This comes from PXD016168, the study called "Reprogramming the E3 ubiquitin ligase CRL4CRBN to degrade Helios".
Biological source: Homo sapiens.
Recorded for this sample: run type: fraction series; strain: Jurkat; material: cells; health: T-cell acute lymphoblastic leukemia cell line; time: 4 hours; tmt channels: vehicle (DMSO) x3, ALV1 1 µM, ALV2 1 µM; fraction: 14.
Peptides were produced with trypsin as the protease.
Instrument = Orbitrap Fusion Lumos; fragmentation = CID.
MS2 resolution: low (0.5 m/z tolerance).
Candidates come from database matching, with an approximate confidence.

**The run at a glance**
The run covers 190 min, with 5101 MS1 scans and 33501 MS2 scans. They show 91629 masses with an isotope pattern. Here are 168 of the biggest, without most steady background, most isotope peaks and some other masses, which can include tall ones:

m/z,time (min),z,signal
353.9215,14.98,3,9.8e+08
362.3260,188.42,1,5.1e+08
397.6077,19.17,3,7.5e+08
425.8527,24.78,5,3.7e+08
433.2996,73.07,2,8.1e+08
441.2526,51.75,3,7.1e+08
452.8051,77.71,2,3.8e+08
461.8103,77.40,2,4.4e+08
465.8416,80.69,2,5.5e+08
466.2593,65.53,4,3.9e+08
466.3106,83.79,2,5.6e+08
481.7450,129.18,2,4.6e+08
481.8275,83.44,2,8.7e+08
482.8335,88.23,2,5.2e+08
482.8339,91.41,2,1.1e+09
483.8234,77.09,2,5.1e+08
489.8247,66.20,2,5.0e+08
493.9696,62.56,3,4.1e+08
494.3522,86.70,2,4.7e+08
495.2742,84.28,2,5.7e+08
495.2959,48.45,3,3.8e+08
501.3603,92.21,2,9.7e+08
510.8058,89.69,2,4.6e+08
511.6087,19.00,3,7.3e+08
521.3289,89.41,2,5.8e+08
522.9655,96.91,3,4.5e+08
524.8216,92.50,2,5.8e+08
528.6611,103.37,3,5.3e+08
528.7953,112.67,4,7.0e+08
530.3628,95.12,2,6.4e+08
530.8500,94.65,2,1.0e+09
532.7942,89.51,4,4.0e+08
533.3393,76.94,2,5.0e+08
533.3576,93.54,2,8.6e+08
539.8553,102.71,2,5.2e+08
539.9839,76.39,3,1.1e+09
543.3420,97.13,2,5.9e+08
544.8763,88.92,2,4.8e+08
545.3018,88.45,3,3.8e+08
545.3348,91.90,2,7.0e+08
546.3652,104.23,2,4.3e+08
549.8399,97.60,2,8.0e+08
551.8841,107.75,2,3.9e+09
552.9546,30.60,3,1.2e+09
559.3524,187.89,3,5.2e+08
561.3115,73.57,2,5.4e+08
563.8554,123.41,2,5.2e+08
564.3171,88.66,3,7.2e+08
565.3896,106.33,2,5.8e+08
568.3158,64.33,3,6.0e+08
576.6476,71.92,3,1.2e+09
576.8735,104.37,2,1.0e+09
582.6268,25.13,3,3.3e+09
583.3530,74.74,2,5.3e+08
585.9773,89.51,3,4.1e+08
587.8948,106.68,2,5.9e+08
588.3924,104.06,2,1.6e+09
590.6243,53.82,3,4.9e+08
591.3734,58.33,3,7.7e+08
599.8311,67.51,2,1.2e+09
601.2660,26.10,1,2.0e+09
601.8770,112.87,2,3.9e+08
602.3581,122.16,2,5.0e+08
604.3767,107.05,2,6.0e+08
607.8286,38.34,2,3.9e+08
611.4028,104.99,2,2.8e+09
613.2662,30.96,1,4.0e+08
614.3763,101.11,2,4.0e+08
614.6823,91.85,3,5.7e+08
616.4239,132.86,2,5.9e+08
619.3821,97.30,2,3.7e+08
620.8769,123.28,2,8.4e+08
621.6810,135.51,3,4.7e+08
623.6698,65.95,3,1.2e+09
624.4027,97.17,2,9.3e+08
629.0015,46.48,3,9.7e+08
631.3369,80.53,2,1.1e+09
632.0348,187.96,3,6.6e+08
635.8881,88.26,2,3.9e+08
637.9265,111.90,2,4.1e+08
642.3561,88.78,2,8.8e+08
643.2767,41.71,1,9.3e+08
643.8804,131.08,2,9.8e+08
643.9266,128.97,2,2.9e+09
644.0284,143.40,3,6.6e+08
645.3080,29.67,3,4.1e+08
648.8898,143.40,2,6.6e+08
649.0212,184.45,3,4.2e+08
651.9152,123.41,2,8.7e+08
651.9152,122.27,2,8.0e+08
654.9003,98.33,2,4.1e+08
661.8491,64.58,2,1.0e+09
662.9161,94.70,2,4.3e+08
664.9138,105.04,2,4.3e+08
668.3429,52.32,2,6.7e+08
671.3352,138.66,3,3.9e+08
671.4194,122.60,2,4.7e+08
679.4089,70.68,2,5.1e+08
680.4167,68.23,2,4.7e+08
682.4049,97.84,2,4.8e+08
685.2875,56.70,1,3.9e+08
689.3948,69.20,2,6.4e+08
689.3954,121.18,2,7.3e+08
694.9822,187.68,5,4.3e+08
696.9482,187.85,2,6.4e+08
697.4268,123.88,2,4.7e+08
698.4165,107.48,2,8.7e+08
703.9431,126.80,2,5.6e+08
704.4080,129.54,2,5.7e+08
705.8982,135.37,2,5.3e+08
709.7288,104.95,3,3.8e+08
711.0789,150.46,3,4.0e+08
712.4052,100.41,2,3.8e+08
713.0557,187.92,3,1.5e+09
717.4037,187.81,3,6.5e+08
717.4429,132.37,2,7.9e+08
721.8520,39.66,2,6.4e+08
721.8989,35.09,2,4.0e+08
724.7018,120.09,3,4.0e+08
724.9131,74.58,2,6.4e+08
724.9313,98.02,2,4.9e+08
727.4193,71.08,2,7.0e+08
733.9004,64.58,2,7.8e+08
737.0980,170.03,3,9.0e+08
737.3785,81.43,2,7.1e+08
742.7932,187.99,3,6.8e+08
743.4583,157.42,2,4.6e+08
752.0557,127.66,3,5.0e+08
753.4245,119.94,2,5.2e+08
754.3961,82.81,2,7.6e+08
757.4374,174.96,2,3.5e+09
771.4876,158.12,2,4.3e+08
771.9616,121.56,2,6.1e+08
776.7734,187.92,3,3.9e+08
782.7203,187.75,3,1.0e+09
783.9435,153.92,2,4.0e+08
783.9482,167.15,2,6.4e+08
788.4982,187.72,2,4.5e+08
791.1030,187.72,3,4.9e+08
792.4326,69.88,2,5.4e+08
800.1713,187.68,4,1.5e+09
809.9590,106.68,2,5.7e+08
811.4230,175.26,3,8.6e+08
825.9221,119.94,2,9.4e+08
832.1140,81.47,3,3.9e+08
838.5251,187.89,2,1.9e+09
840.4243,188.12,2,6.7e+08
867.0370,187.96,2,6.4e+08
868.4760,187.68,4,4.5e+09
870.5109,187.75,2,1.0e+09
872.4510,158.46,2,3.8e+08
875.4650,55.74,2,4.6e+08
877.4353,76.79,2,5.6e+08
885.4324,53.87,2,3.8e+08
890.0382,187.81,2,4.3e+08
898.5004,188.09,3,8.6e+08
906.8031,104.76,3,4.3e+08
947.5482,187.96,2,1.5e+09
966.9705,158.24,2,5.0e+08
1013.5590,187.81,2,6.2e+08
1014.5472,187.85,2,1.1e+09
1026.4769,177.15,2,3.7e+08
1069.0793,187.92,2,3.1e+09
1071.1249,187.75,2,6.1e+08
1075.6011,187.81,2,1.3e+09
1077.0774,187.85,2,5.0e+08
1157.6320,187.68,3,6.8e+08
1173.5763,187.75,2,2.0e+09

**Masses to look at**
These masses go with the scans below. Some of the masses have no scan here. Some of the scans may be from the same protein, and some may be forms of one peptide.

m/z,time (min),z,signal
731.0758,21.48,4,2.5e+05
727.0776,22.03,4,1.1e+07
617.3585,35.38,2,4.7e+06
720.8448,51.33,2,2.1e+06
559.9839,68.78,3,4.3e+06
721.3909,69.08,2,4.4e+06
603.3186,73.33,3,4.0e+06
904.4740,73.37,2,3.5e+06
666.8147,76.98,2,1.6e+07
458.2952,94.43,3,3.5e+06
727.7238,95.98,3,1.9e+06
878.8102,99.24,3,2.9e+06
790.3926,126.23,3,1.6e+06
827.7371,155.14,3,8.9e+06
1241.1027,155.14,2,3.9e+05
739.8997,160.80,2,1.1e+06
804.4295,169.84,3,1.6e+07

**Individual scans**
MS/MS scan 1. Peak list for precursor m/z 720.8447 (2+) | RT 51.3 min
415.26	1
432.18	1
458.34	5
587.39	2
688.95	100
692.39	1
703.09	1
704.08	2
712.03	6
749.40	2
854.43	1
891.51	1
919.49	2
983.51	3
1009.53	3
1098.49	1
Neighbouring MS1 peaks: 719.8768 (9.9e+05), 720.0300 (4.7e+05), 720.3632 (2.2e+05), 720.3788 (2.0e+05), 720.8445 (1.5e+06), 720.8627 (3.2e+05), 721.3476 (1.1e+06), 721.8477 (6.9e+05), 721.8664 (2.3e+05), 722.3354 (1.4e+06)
Labelled peaks: y3-NH3 415.26 | b2 458.34 | b3 587.39 | prec-H2O^2 712.03 | y7 983.51 | b6 1009.53
Proposed peptide: [TMT6plex]-IDEQM[Oxidation]FPC[Carbamidomethyl]R, probability 90%

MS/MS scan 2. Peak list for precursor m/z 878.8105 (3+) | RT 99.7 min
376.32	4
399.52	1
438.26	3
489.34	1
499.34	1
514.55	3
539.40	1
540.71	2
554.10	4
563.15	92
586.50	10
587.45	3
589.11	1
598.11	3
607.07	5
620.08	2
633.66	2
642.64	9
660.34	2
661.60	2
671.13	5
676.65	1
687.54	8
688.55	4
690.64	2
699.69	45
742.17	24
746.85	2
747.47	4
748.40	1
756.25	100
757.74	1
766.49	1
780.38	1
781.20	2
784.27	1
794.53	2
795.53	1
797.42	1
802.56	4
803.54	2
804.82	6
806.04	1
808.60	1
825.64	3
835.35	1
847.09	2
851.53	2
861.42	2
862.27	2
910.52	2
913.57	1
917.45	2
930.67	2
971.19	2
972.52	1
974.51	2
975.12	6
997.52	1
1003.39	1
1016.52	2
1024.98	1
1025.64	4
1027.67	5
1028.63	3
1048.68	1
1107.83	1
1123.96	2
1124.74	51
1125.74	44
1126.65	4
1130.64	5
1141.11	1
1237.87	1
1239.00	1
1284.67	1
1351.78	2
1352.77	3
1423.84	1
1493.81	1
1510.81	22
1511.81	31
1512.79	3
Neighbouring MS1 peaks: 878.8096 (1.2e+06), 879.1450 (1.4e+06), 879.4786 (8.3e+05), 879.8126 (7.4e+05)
Labelled peaks: y1 376.32 | y7^2 514.55 | y8^2 563.15 | y3 586.50 | y3 13C 587.45 | b9^2 607.07 | b10^2 642.64 | b11^2 671.13 | y4 687.54 | y4 13C 688.55 | b12^2 699.69 | b13^2 756.25 | y5 802.56 | y5 13C 803.54 | b17^2 974.51 | y7 1027.67 | y7 13C 1028.63 | y8 1124.74 | y8 13C 1125.74 | y11 1351.78 | b13 1510.81
Proposed peptide: [TMT6plex]-DLSDHLSSQAGGLPPQDTPIK[TMT6plex], probability 99%

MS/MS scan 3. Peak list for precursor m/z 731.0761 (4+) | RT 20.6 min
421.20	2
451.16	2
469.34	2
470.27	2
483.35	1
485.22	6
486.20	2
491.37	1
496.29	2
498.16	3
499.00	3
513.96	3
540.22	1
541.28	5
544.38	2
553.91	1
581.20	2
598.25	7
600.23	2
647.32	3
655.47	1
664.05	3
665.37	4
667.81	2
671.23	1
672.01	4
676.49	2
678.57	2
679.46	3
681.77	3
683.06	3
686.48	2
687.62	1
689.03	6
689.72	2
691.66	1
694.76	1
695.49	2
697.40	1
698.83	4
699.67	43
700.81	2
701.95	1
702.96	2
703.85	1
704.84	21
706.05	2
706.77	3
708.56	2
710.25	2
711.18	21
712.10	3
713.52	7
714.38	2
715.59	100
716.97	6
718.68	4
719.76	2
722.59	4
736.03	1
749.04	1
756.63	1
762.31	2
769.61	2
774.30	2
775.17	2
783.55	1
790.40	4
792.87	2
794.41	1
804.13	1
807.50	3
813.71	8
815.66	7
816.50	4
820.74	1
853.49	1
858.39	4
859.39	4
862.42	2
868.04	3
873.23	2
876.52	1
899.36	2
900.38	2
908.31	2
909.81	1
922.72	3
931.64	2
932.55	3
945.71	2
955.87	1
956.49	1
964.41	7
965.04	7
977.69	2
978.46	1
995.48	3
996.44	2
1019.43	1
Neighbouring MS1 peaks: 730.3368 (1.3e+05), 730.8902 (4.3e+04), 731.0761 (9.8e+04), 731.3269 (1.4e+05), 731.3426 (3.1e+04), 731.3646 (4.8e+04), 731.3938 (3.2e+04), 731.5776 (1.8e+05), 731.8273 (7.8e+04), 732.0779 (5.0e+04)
Labelled peaks: y5-H2O 711.18 | y5-H2O 13C 712.10 | b6 715.59 | y6 858.39 | y7 995.48 | y7 13C 996.44
Proposed peptide: [TMT6plex]-AAASGQPRPEM[Oxidation]QC[Carbamidomethyl]PAEHEEDM[Oxidation]YR, probability 99%

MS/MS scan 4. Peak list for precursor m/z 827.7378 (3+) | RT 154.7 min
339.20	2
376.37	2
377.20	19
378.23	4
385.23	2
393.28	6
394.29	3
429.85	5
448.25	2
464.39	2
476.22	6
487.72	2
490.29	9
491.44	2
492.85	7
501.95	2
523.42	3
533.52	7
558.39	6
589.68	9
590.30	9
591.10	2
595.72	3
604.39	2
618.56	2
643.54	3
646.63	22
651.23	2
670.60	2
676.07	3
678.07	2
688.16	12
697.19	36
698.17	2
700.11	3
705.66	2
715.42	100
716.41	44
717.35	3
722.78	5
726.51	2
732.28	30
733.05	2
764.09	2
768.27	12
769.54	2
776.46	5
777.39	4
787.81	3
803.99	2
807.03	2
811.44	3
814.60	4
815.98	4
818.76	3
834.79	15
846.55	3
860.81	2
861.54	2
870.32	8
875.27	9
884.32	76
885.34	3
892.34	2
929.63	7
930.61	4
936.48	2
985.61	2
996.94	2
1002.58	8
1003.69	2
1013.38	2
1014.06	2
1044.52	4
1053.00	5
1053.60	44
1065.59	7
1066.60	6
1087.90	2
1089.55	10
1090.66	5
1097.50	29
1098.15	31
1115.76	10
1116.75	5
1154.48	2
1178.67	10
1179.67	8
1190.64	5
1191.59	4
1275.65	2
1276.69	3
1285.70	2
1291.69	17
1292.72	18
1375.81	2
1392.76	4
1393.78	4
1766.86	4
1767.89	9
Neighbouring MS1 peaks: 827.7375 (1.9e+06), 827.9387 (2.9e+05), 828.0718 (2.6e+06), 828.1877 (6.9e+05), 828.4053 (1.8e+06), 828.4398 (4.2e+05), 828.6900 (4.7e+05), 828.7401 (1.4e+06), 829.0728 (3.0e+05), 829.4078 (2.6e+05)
Labelled peaks: y3 377.20 | y3 13C 378.23 | b1 393.28 | y4 or b2 490.29 | y10^2 595.72 | b3 604.39 | b9^2 646.63 | b10-H2O^2 688.16 | b10^2 697.19 | y6 715.42 | y6 13C 716.41 | b11-H2O^2 or b11-NH3^2 768.27 | b5 776.46 | y7 814.60 | b12^2 834.79 | b13-H2O^2 875.27 | b13^2 884.32 | y8 929.63 | y8 13C 930.61 | b6 936.48 | b16^2 1053.00 | b7 1065.59 | b7 13C 1066.60 | y9 1089.55 | y9 13C 1090.66 | b8 1178.67 | b8 13C 1179.67 | y10 1190.64 | y10 13C 1191.59 | b9 1291.69 | b10 1392.76 | b10 13C 1393.78 | b13 1766.86
Proposed peptide: [TMT6plex]-YPNTAC[Carbamidomethyl]ELLTC[Carbamidomethyl]DVPQISDR, probability 99%

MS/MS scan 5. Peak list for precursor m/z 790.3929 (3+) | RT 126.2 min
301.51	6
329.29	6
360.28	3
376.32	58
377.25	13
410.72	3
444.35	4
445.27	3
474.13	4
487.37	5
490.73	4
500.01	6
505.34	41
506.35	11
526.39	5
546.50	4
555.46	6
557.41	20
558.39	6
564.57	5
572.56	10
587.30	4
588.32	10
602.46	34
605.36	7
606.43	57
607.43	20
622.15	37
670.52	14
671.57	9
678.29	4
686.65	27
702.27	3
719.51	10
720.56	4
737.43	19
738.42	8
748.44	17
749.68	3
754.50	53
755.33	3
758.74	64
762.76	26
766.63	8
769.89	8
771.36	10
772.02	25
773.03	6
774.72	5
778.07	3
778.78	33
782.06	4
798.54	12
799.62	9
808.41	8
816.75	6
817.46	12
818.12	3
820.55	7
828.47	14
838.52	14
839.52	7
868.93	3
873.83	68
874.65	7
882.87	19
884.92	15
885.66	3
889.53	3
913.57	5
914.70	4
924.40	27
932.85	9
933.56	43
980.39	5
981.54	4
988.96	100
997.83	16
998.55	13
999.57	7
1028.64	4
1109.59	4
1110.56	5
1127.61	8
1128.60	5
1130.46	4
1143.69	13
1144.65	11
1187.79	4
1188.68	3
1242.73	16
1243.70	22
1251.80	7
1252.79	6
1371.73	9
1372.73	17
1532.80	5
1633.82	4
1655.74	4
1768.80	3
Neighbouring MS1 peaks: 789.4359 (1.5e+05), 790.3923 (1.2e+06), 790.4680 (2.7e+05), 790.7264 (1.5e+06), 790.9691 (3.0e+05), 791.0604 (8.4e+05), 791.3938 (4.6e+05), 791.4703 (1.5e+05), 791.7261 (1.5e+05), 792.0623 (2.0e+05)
Labelled peaks: y1 376.32 | y1 13C 377.25 | b2 444.35 | y2-H2O 487.37 | y2 505.34 | y2 13C 506.35 | b3 557.41 | b3 13C 558.39 | b8^2 572.56 | y3-H2O 588.32 | y3 606.43 | y3 13C 607.43 | b9^2 622.15 | b4 670.52 | b10^2 686.65 | y4-H2O 719.51 | y4-H2O 13C 720.56 | y4 737.43 | y4 13C 738.42 | b11^2 766.63 | b5 798.54 | y5-H2O 820.55 | y5 838.52 | y5 13C 839.52 | b13^2 882.87 | b6 913.57 | b14^2 932.85 | b15^2 997.83 | y6 998.55 | y6 13C 999.57 | b7 1028.64 | y7-H2O 1109.59 | y7-NH3 1110.56 | y7 1127.61 | y7 13C 1128.60 | b8 1143.69 | b8 13C 1144.65 | b9 1242.73 | b10 1371.73
Proposed peptide: [TMT6plex]-DVILQDDDVEC[Carbamidomethyl]TMTEK[TMT6plex], probability 99%

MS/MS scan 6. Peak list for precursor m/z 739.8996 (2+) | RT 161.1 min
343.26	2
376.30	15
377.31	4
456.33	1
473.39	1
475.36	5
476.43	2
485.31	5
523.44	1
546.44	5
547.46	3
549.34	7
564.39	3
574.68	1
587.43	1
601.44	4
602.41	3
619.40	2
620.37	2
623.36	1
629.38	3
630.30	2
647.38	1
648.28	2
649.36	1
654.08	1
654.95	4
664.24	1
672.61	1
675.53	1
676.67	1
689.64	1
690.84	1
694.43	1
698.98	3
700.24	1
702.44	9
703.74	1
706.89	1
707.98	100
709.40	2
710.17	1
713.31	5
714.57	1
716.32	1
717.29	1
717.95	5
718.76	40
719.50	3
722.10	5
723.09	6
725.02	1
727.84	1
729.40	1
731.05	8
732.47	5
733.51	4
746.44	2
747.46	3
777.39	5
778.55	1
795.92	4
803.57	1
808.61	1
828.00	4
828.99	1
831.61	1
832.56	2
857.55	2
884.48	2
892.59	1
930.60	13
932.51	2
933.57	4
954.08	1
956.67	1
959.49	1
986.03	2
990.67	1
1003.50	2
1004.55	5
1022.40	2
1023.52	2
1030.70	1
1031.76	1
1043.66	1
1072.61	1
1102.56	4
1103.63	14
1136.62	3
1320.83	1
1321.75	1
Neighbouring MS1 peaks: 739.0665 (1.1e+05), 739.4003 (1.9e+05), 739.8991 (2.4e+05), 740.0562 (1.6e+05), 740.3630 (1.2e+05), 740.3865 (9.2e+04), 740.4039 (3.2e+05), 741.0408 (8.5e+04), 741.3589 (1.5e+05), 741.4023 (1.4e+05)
Labelled peaks: y4 549.34 | b4 702.44 | prec-H2O^2 731.05 | y6 777.39 | y6 13C 778.55 | b6 930.60 | y9 1136.62
Proposed peptide: [TMT6plex]-LLMDLDINM[Oxidation]R, probability 90%

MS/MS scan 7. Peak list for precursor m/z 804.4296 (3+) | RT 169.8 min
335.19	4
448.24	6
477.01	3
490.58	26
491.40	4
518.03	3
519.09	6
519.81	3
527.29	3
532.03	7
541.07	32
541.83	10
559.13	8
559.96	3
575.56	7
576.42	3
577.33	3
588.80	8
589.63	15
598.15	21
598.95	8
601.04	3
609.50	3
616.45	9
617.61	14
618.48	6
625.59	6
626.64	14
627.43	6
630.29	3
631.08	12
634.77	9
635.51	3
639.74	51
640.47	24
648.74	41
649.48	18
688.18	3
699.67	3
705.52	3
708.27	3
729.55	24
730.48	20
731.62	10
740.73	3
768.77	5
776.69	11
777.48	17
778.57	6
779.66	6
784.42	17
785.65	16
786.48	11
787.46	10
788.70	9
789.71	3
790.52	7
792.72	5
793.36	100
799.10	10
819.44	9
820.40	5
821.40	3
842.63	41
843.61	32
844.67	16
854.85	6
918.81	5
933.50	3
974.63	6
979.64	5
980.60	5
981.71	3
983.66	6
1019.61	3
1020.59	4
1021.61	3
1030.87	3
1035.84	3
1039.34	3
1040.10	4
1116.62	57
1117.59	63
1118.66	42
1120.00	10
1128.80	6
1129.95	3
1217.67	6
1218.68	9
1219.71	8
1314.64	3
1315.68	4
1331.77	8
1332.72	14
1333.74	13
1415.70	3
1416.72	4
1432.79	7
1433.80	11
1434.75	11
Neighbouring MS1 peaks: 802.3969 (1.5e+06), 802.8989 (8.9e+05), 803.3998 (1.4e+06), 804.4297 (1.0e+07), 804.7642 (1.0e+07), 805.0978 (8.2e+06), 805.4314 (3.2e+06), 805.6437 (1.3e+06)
Labelled peaks: y2 335.19 | y3 448.24 | b7^2 490.58 | b8^2 541.07 | b9^2 598.15 | y10^2 609.50 | b4 616.45 | b10^2 648.74 | y5 705.52 | b5 729.55 | y6 819.44 | y6 13C 820.40 | b6 842.63 | b7 979.64 | y8 1019.61 | b17^2 1039.34 | y9 1116.62 | y10 1217.67 | y11 1331.77 | y12 1432.79
Proposed peptide: [TMT6plex]-LMAALLHTNTPSINQELC[Carbamidomethyl]R, probability 99%

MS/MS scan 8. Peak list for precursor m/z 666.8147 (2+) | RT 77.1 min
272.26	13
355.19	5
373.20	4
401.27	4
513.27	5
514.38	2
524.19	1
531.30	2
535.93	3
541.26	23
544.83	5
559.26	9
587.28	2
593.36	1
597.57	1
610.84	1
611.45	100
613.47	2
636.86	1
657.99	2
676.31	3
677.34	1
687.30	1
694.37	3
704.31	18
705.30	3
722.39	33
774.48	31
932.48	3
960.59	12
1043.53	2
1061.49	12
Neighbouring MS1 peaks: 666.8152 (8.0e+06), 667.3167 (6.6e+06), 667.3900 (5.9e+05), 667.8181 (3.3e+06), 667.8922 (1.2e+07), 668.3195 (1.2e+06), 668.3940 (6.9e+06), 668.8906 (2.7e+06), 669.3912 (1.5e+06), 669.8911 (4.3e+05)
Labelled peaks: y2 272.26 | b3-H2O 355.19 | b3 373.20 | y3 401.27 | y4 514.38 | a4 531.30 | y8-H2O^2 535.93 | b4-H2O 541.26 | y8^2 544.83 | b4 559.26 | y5-H2O 593.36 | y5 611.45 | a5 694.37 | b5-H2O 704.31 | b5 722.39 | y6 774.48 | b7 932.48 | y7 960.59 | b8-H2O 1043.53 | b8 1061.49
Proposed peptide: EDQWYPLEPR, probability 99%

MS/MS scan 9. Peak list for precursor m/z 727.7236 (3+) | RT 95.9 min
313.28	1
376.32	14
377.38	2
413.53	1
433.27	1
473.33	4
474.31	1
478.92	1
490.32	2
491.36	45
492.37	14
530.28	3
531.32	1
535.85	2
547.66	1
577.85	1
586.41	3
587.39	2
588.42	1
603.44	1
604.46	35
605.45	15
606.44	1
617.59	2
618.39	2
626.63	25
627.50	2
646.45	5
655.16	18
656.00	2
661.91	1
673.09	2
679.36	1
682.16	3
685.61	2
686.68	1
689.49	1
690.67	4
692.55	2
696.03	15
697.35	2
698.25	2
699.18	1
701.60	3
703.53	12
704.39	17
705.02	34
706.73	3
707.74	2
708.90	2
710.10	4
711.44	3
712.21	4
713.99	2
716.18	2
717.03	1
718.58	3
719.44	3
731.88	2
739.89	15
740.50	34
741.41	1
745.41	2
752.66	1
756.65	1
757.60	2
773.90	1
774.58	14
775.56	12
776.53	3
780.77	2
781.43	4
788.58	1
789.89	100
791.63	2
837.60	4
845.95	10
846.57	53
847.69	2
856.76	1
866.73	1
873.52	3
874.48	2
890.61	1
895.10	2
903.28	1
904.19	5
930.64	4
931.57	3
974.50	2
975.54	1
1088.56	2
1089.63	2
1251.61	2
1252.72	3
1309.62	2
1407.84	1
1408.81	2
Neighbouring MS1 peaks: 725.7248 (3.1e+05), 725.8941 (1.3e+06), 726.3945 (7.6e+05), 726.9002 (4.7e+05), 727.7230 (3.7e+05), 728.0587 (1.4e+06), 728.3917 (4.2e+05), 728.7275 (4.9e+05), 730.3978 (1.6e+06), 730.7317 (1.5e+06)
Labelled peaks: y1 376.32 | y1 13C 377.38 | y2-H2O 473.33 | y2-H2O 13C 474.31 | y2 491.36 | y2 13C 492.37 | b3 530.28 | b3 13C 531.32 | y3-H2O 586.41 | y3 604.46 | y3 13C 605.45 | b9^2 626.63 | y10^2 or b10^2 655.16 | y4 703.53 | b11^2 704.39 | y11-H2O^2 710.10 | b12^2 739.89 | b5 745.41 | y5 774.58 | b13^2 789.89 | b14^2 845.95 | b6 873.52 | b6 13C 874.48 | y7 930.64 | y7 13C 931.57
Proposed peptide: [TMT6plex]-NDASQQTNYGVAVLDK[TMT6plex], probability 99%

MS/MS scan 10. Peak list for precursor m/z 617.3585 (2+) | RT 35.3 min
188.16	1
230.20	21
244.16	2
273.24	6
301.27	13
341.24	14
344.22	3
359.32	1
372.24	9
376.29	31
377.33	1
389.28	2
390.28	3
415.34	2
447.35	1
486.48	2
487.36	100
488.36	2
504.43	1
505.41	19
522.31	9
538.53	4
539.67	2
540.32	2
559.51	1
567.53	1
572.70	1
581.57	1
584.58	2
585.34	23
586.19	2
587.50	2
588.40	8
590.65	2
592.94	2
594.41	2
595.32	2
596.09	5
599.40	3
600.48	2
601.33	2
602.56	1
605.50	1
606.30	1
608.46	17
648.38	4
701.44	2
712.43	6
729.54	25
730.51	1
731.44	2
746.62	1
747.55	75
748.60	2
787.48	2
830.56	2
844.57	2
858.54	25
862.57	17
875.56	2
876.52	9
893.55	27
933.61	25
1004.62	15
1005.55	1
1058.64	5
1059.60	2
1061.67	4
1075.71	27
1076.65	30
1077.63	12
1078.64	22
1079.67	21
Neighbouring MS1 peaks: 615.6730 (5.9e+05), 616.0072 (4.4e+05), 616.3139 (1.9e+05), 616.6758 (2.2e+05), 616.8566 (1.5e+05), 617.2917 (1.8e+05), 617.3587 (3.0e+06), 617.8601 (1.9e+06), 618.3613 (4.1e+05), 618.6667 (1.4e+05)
Labelled peaks: a1 273.24 | b1 301.27 | a2 344.22 | b2 372.24 | y1 376.29 | y1 13C 377.33 | b3 487.36 | y2 505.41 | a4 588.40 | b4-NH3 599.40 | prec-H2O^2 608.46 | a5 701.44 | b5-NH3 712.43 | b5 or y4-H2O 729.54 | y4 747.55 | y4 13C 748.60 | b6 858.54 | y5 862.57 | y6 933.61
Proposed peptide: [TMT6plex]-AADEIEK[TMT6plex], probability 90%

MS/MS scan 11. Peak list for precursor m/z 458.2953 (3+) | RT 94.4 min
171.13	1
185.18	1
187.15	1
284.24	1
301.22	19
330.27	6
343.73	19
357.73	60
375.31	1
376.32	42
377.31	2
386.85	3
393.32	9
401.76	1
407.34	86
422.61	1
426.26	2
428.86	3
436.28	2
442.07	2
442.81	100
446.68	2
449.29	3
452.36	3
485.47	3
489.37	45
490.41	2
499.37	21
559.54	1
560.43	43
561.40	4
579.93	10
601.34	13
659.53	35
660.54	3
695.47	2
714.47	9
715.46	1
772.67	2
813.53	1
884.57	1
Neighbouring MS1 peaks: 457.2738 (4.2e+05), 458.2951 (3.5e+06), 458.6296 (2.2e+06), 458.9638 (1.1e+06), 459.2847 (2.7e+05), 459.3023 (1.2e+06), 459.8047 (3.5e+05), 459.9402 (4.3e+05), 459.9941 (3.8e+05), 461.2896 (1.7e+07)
Labelled peaks: b3^2 301.22 | y4^2 330.27 | b4^2 357.73 | y1 376.32 | y1 13C 377.31 | y5^2 386.85 | b5^2 407.34 | b2-H2O 436.28 | b6^2 442.81 | y2 489.37 | b7^2 499.37 | y3 560.43 | y3 13C 561.40 | b3 601.34 | y4 659.53 | y4 13C 660.54 | b4 714.47 | b4 13C 715.46 | b5 813.53 | b6 884.57
Proposed peptide: [TMT6plex]-SHFIVALK[TMT6plex], probability 99%

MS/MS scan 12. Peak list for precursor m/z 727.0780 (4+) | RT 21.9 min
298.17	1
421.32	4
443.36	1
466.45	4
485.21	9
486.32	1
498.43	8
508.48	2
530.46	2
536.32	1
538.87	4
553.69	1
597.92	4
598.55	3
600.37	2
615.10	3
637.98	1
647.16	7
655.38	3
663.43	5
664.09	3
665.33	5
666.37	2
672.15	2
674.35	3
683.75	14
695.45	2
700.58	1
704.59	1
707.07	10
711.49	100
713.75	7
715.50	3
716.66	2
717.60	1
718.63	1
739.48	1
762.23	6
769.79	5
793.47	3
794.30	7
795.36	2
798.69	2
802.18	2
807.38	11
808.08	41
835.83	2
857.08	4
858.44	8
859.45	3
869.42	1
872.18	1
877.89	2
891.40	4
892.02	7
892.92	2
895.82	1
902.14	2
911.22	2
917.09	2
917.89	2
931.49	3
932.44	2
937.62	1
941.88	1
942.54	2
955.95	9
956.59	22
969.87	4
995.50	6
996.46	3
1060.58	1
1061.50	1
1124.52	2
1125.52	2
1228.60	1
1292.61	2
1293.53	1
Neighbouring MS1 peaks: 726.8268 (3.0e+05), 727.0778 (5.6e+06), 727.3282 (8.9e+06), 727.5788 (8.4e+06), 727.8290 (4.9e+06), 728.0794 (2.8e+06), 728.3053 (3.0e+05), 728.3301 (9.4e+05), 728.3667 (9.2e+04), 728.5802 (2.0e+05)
Relative to scan 3, the neutral mass is about 15.99 Da lighter. Recurring here: scan 3's b6, y6 and y7.
Labelled peaks: y3 485.21 | y3 13C 486.32 | y7^2 498.43 | b10^2 597.92 | b11^2 663.43 | b17^3 683.75 | y5-H2O 711.49 | b6 715.50 | b6 13C 716.66 | b13^2 807.38 | y6 858.44 | y6 13C 859.45 | b16^2 955.95 | y7 995.50 | y7 13C 996.46 | y8 1124.52 | y8 13C 1125.52
Proposed peptide: [TMT6plex]-AAASGQPRPEMQC[Carbamidomethyl]PAEHEEDM[Oxidation]YR, probability 99%

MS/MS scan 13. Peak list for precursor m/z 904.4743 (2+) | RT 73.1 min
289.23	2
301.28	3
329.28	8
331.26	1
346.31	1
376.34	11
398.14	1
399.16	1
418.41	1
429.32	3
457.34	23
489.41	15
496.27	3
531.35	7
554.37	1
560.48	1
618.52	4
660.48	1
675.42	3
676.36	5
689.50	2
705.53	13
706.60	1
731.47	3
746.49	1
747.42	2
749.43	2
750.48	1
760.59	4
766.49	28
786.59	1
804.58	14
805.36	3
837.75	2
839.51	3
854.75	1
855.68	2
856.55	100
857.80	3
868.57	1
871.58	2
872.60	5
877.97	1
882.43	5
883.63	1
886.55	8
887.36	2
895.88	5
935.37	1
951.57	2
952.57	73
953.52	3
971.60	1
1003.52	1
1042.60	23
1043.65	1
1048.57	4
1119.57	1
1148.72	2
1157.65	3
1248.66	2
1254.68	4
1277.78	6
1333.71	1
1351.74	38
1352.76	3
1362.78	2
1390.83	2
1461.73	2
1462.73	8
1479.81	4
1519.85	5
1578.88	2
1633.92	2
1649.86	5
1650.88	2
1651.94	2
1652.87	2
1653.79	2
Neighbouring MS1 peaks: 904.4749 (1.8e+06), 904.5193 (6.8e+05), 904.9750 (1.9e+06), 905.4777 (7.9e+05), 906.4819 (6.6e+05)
Labelled peaks: y2 289.23 | a1 301.28 | b1 329.28 | a2 429.32 | b2 457.34 | y4 531.35 | y12^2 676.36 | y13-H2O^2 731.47 | b5-NH3 749.43 | b5-NH3 13C 750.48 | b5 766.49 | y7-NH3 839.51 | y7 856.55 | b7 952.57 | y9 1042.60 | y9 13C 1043.65 | b9 1148.72 | y10 1157.65 | y11 1254.68 | b10 1277.78 | y12 1351.74 | y12 13C 1352.76 | b11 1390.83 | y13-H2O 1461.73 | y13-NH3 1462.73 | y13 1479.81 | b12 1519.85 | b13 1633.92
Proposed peptide: [TMT6plex]-VQPPDADPVEIENR, probability 99%

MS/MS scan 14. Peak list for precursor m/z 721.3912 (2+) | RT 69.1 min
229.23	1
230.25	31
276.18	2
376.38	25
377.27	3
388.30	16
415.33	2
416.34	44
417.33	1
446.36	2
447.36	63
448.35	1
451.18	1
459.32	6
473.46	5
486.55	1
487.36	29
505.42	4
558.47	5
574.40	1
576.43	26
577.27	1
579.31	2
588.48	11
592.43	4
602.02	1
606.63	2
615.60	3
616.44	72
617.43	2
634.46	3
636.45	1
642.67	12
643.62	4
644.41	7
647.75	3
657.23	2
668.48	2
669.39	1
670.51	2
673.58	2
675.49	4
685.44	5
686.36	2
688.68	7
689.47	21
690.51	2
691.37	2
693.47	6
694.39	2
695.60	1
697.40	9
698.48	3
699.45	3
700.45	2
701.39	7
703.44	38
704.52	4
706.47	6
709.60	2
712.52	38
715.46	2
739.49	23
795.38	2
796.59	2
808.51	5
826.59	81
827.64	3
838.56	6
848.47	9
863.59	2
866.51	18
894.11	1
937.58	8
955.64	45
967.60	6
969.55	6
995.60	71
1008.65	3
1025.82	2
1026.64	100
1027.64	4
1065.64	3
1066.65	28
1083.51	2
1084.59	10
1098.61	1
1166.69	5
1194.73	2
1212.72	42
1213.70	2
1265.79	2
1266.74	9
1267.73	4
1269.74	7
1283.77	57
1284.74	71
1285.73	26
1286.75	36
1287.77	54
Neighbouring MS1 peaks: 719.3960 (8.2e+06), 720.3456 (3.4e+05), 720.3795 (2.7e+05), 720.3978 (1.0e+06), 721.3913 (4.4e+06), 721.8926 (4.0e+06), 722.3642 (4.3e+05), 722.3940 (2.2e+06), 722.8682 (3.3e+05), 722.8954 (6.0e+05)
Labelled peaks: y1 376.38 | y1 13C 377.27 | a1 388.30 | b1 416.34 | b1 13C 417.33 | y2 447.36 | y2 13C 448.35 | a2 459.32 | b2 487.36 | y3-H2O 558.47 | y3 576.43 | y3 13C 577.27 | a3 588.48 | b3 616.44 | b3 13C 617.43 | a4 675.49 | b4-H2O 685.44 | b4-H2O 13C 686.36 | b4 703.44 | b4 13C 704.52 | prec-H2O^2 712.52 | y4 739.49 | y5-H2O 808.51 | y5 826.59 | y5 13C 827.64 | a5 838.56 | b5-H2O 848.47 | b5 866.51 | y6-H2O 937.58 | y6 955.64 | a6 967.60 | b6 995.60 | y7-H2O 1008.65 | y7 1026.64 | y7 13C 1027.64 | b7 1066.65
Proposed peptide: [TMT6plex]-WAESYEAK[TMT6plex], probability 99%

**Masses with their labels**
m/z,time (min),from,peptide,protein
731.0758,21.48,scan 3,[TMT6plex]-AAASGQPRPEM[Oxidation]QC[Carbamidomethyl]PAEHEEDM[Oxidation]YR,OTULIN
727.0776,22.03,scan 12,[TMT6plex]-AAASGQPRPEMQC[Carbamidomethyl]PAEHEEDM[Oxidation]YR,OTULIN
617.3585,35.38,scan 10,[TMT6plex]-AADEIEK[TMT6plex],OTULIN
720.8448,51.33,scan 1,[TMT6plex]-IDEQM[Oxidation]FPC[Carbamidomethyl]R,MKLN1
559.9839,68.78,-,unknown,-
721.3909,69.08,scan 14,[TMT6plex]-WAESYEAK[TMT6plex],TRAF3IP3
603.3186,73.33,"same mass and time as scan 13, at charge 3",[TMT6plex]-VQPPDADPVEIENR,POLR3F
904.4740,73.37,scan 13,[TMT6plex]-VQPPDADPVEIENR,POLR3F
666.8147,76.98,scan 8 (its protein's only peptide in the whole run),EDQWYPLEPR,UNC13D (rests on one peptide)
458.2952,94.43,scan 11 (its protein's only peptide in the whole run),[TMT6plex]-SHFIVALK[TMT6plex],AURKB (or a close relative) (rests on one peptide)
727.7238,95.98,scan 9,[TMT6plex]-NDASQQTNYGVAVLDK[TMT6plex],TRAF3IP3
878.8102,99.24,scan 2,[TMT6plex]-DLSDHLSSQAGGLPPQDTPIK[TMT6plex],TRAF3IP3
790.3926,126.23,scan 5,[TMT6plex]-DVILQDDDVEC[Carbamidomethyl]TMTEK[TMT6plex],PRKCH
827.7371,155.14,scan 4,[TMT6plex]-YPNTAC[Carbamidomethyl]ELLTC[Carbamidomethyl]DVPQISDR,PPP6R2
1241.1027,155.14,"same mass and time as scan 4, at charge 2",[TMT6plex]-YPNTAC[Carbamidomethyl]ELLTC[Carbamidomethyl]DVPQISDR,PPP6R2
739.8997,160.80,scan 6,[TMT6plex]-LLMDLDINM[Oxidation]R,MAP2K3
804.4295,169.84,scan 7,[TMT6plex]-LMAALLHTNTPSINQELC[Carbamidomethyl]R,PPP6R2

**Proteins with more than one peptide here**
- Scans 2, 9 and 14: 3 peptides of TRAF3-interacting JNK-activating modulator (TRAF3IP3, Q9Y228). These scans cover residues 15-22, 137-157 and 177-192 of its 551 residues.
- Scans 3, 10 and 12: 2 peptides of Ubiquitin thioesterase otulin (OTULIN, Q96BN8). These scans cover residues 35-64 of its 352 residues.
- Scans 4 and 7: 2 peptides of Serine/threonine-protein phosphatase 6 regulatory subunit 2 (PPP6R2, O75170). These scans cover residues 77-95 and 349-367 of its 966 residues.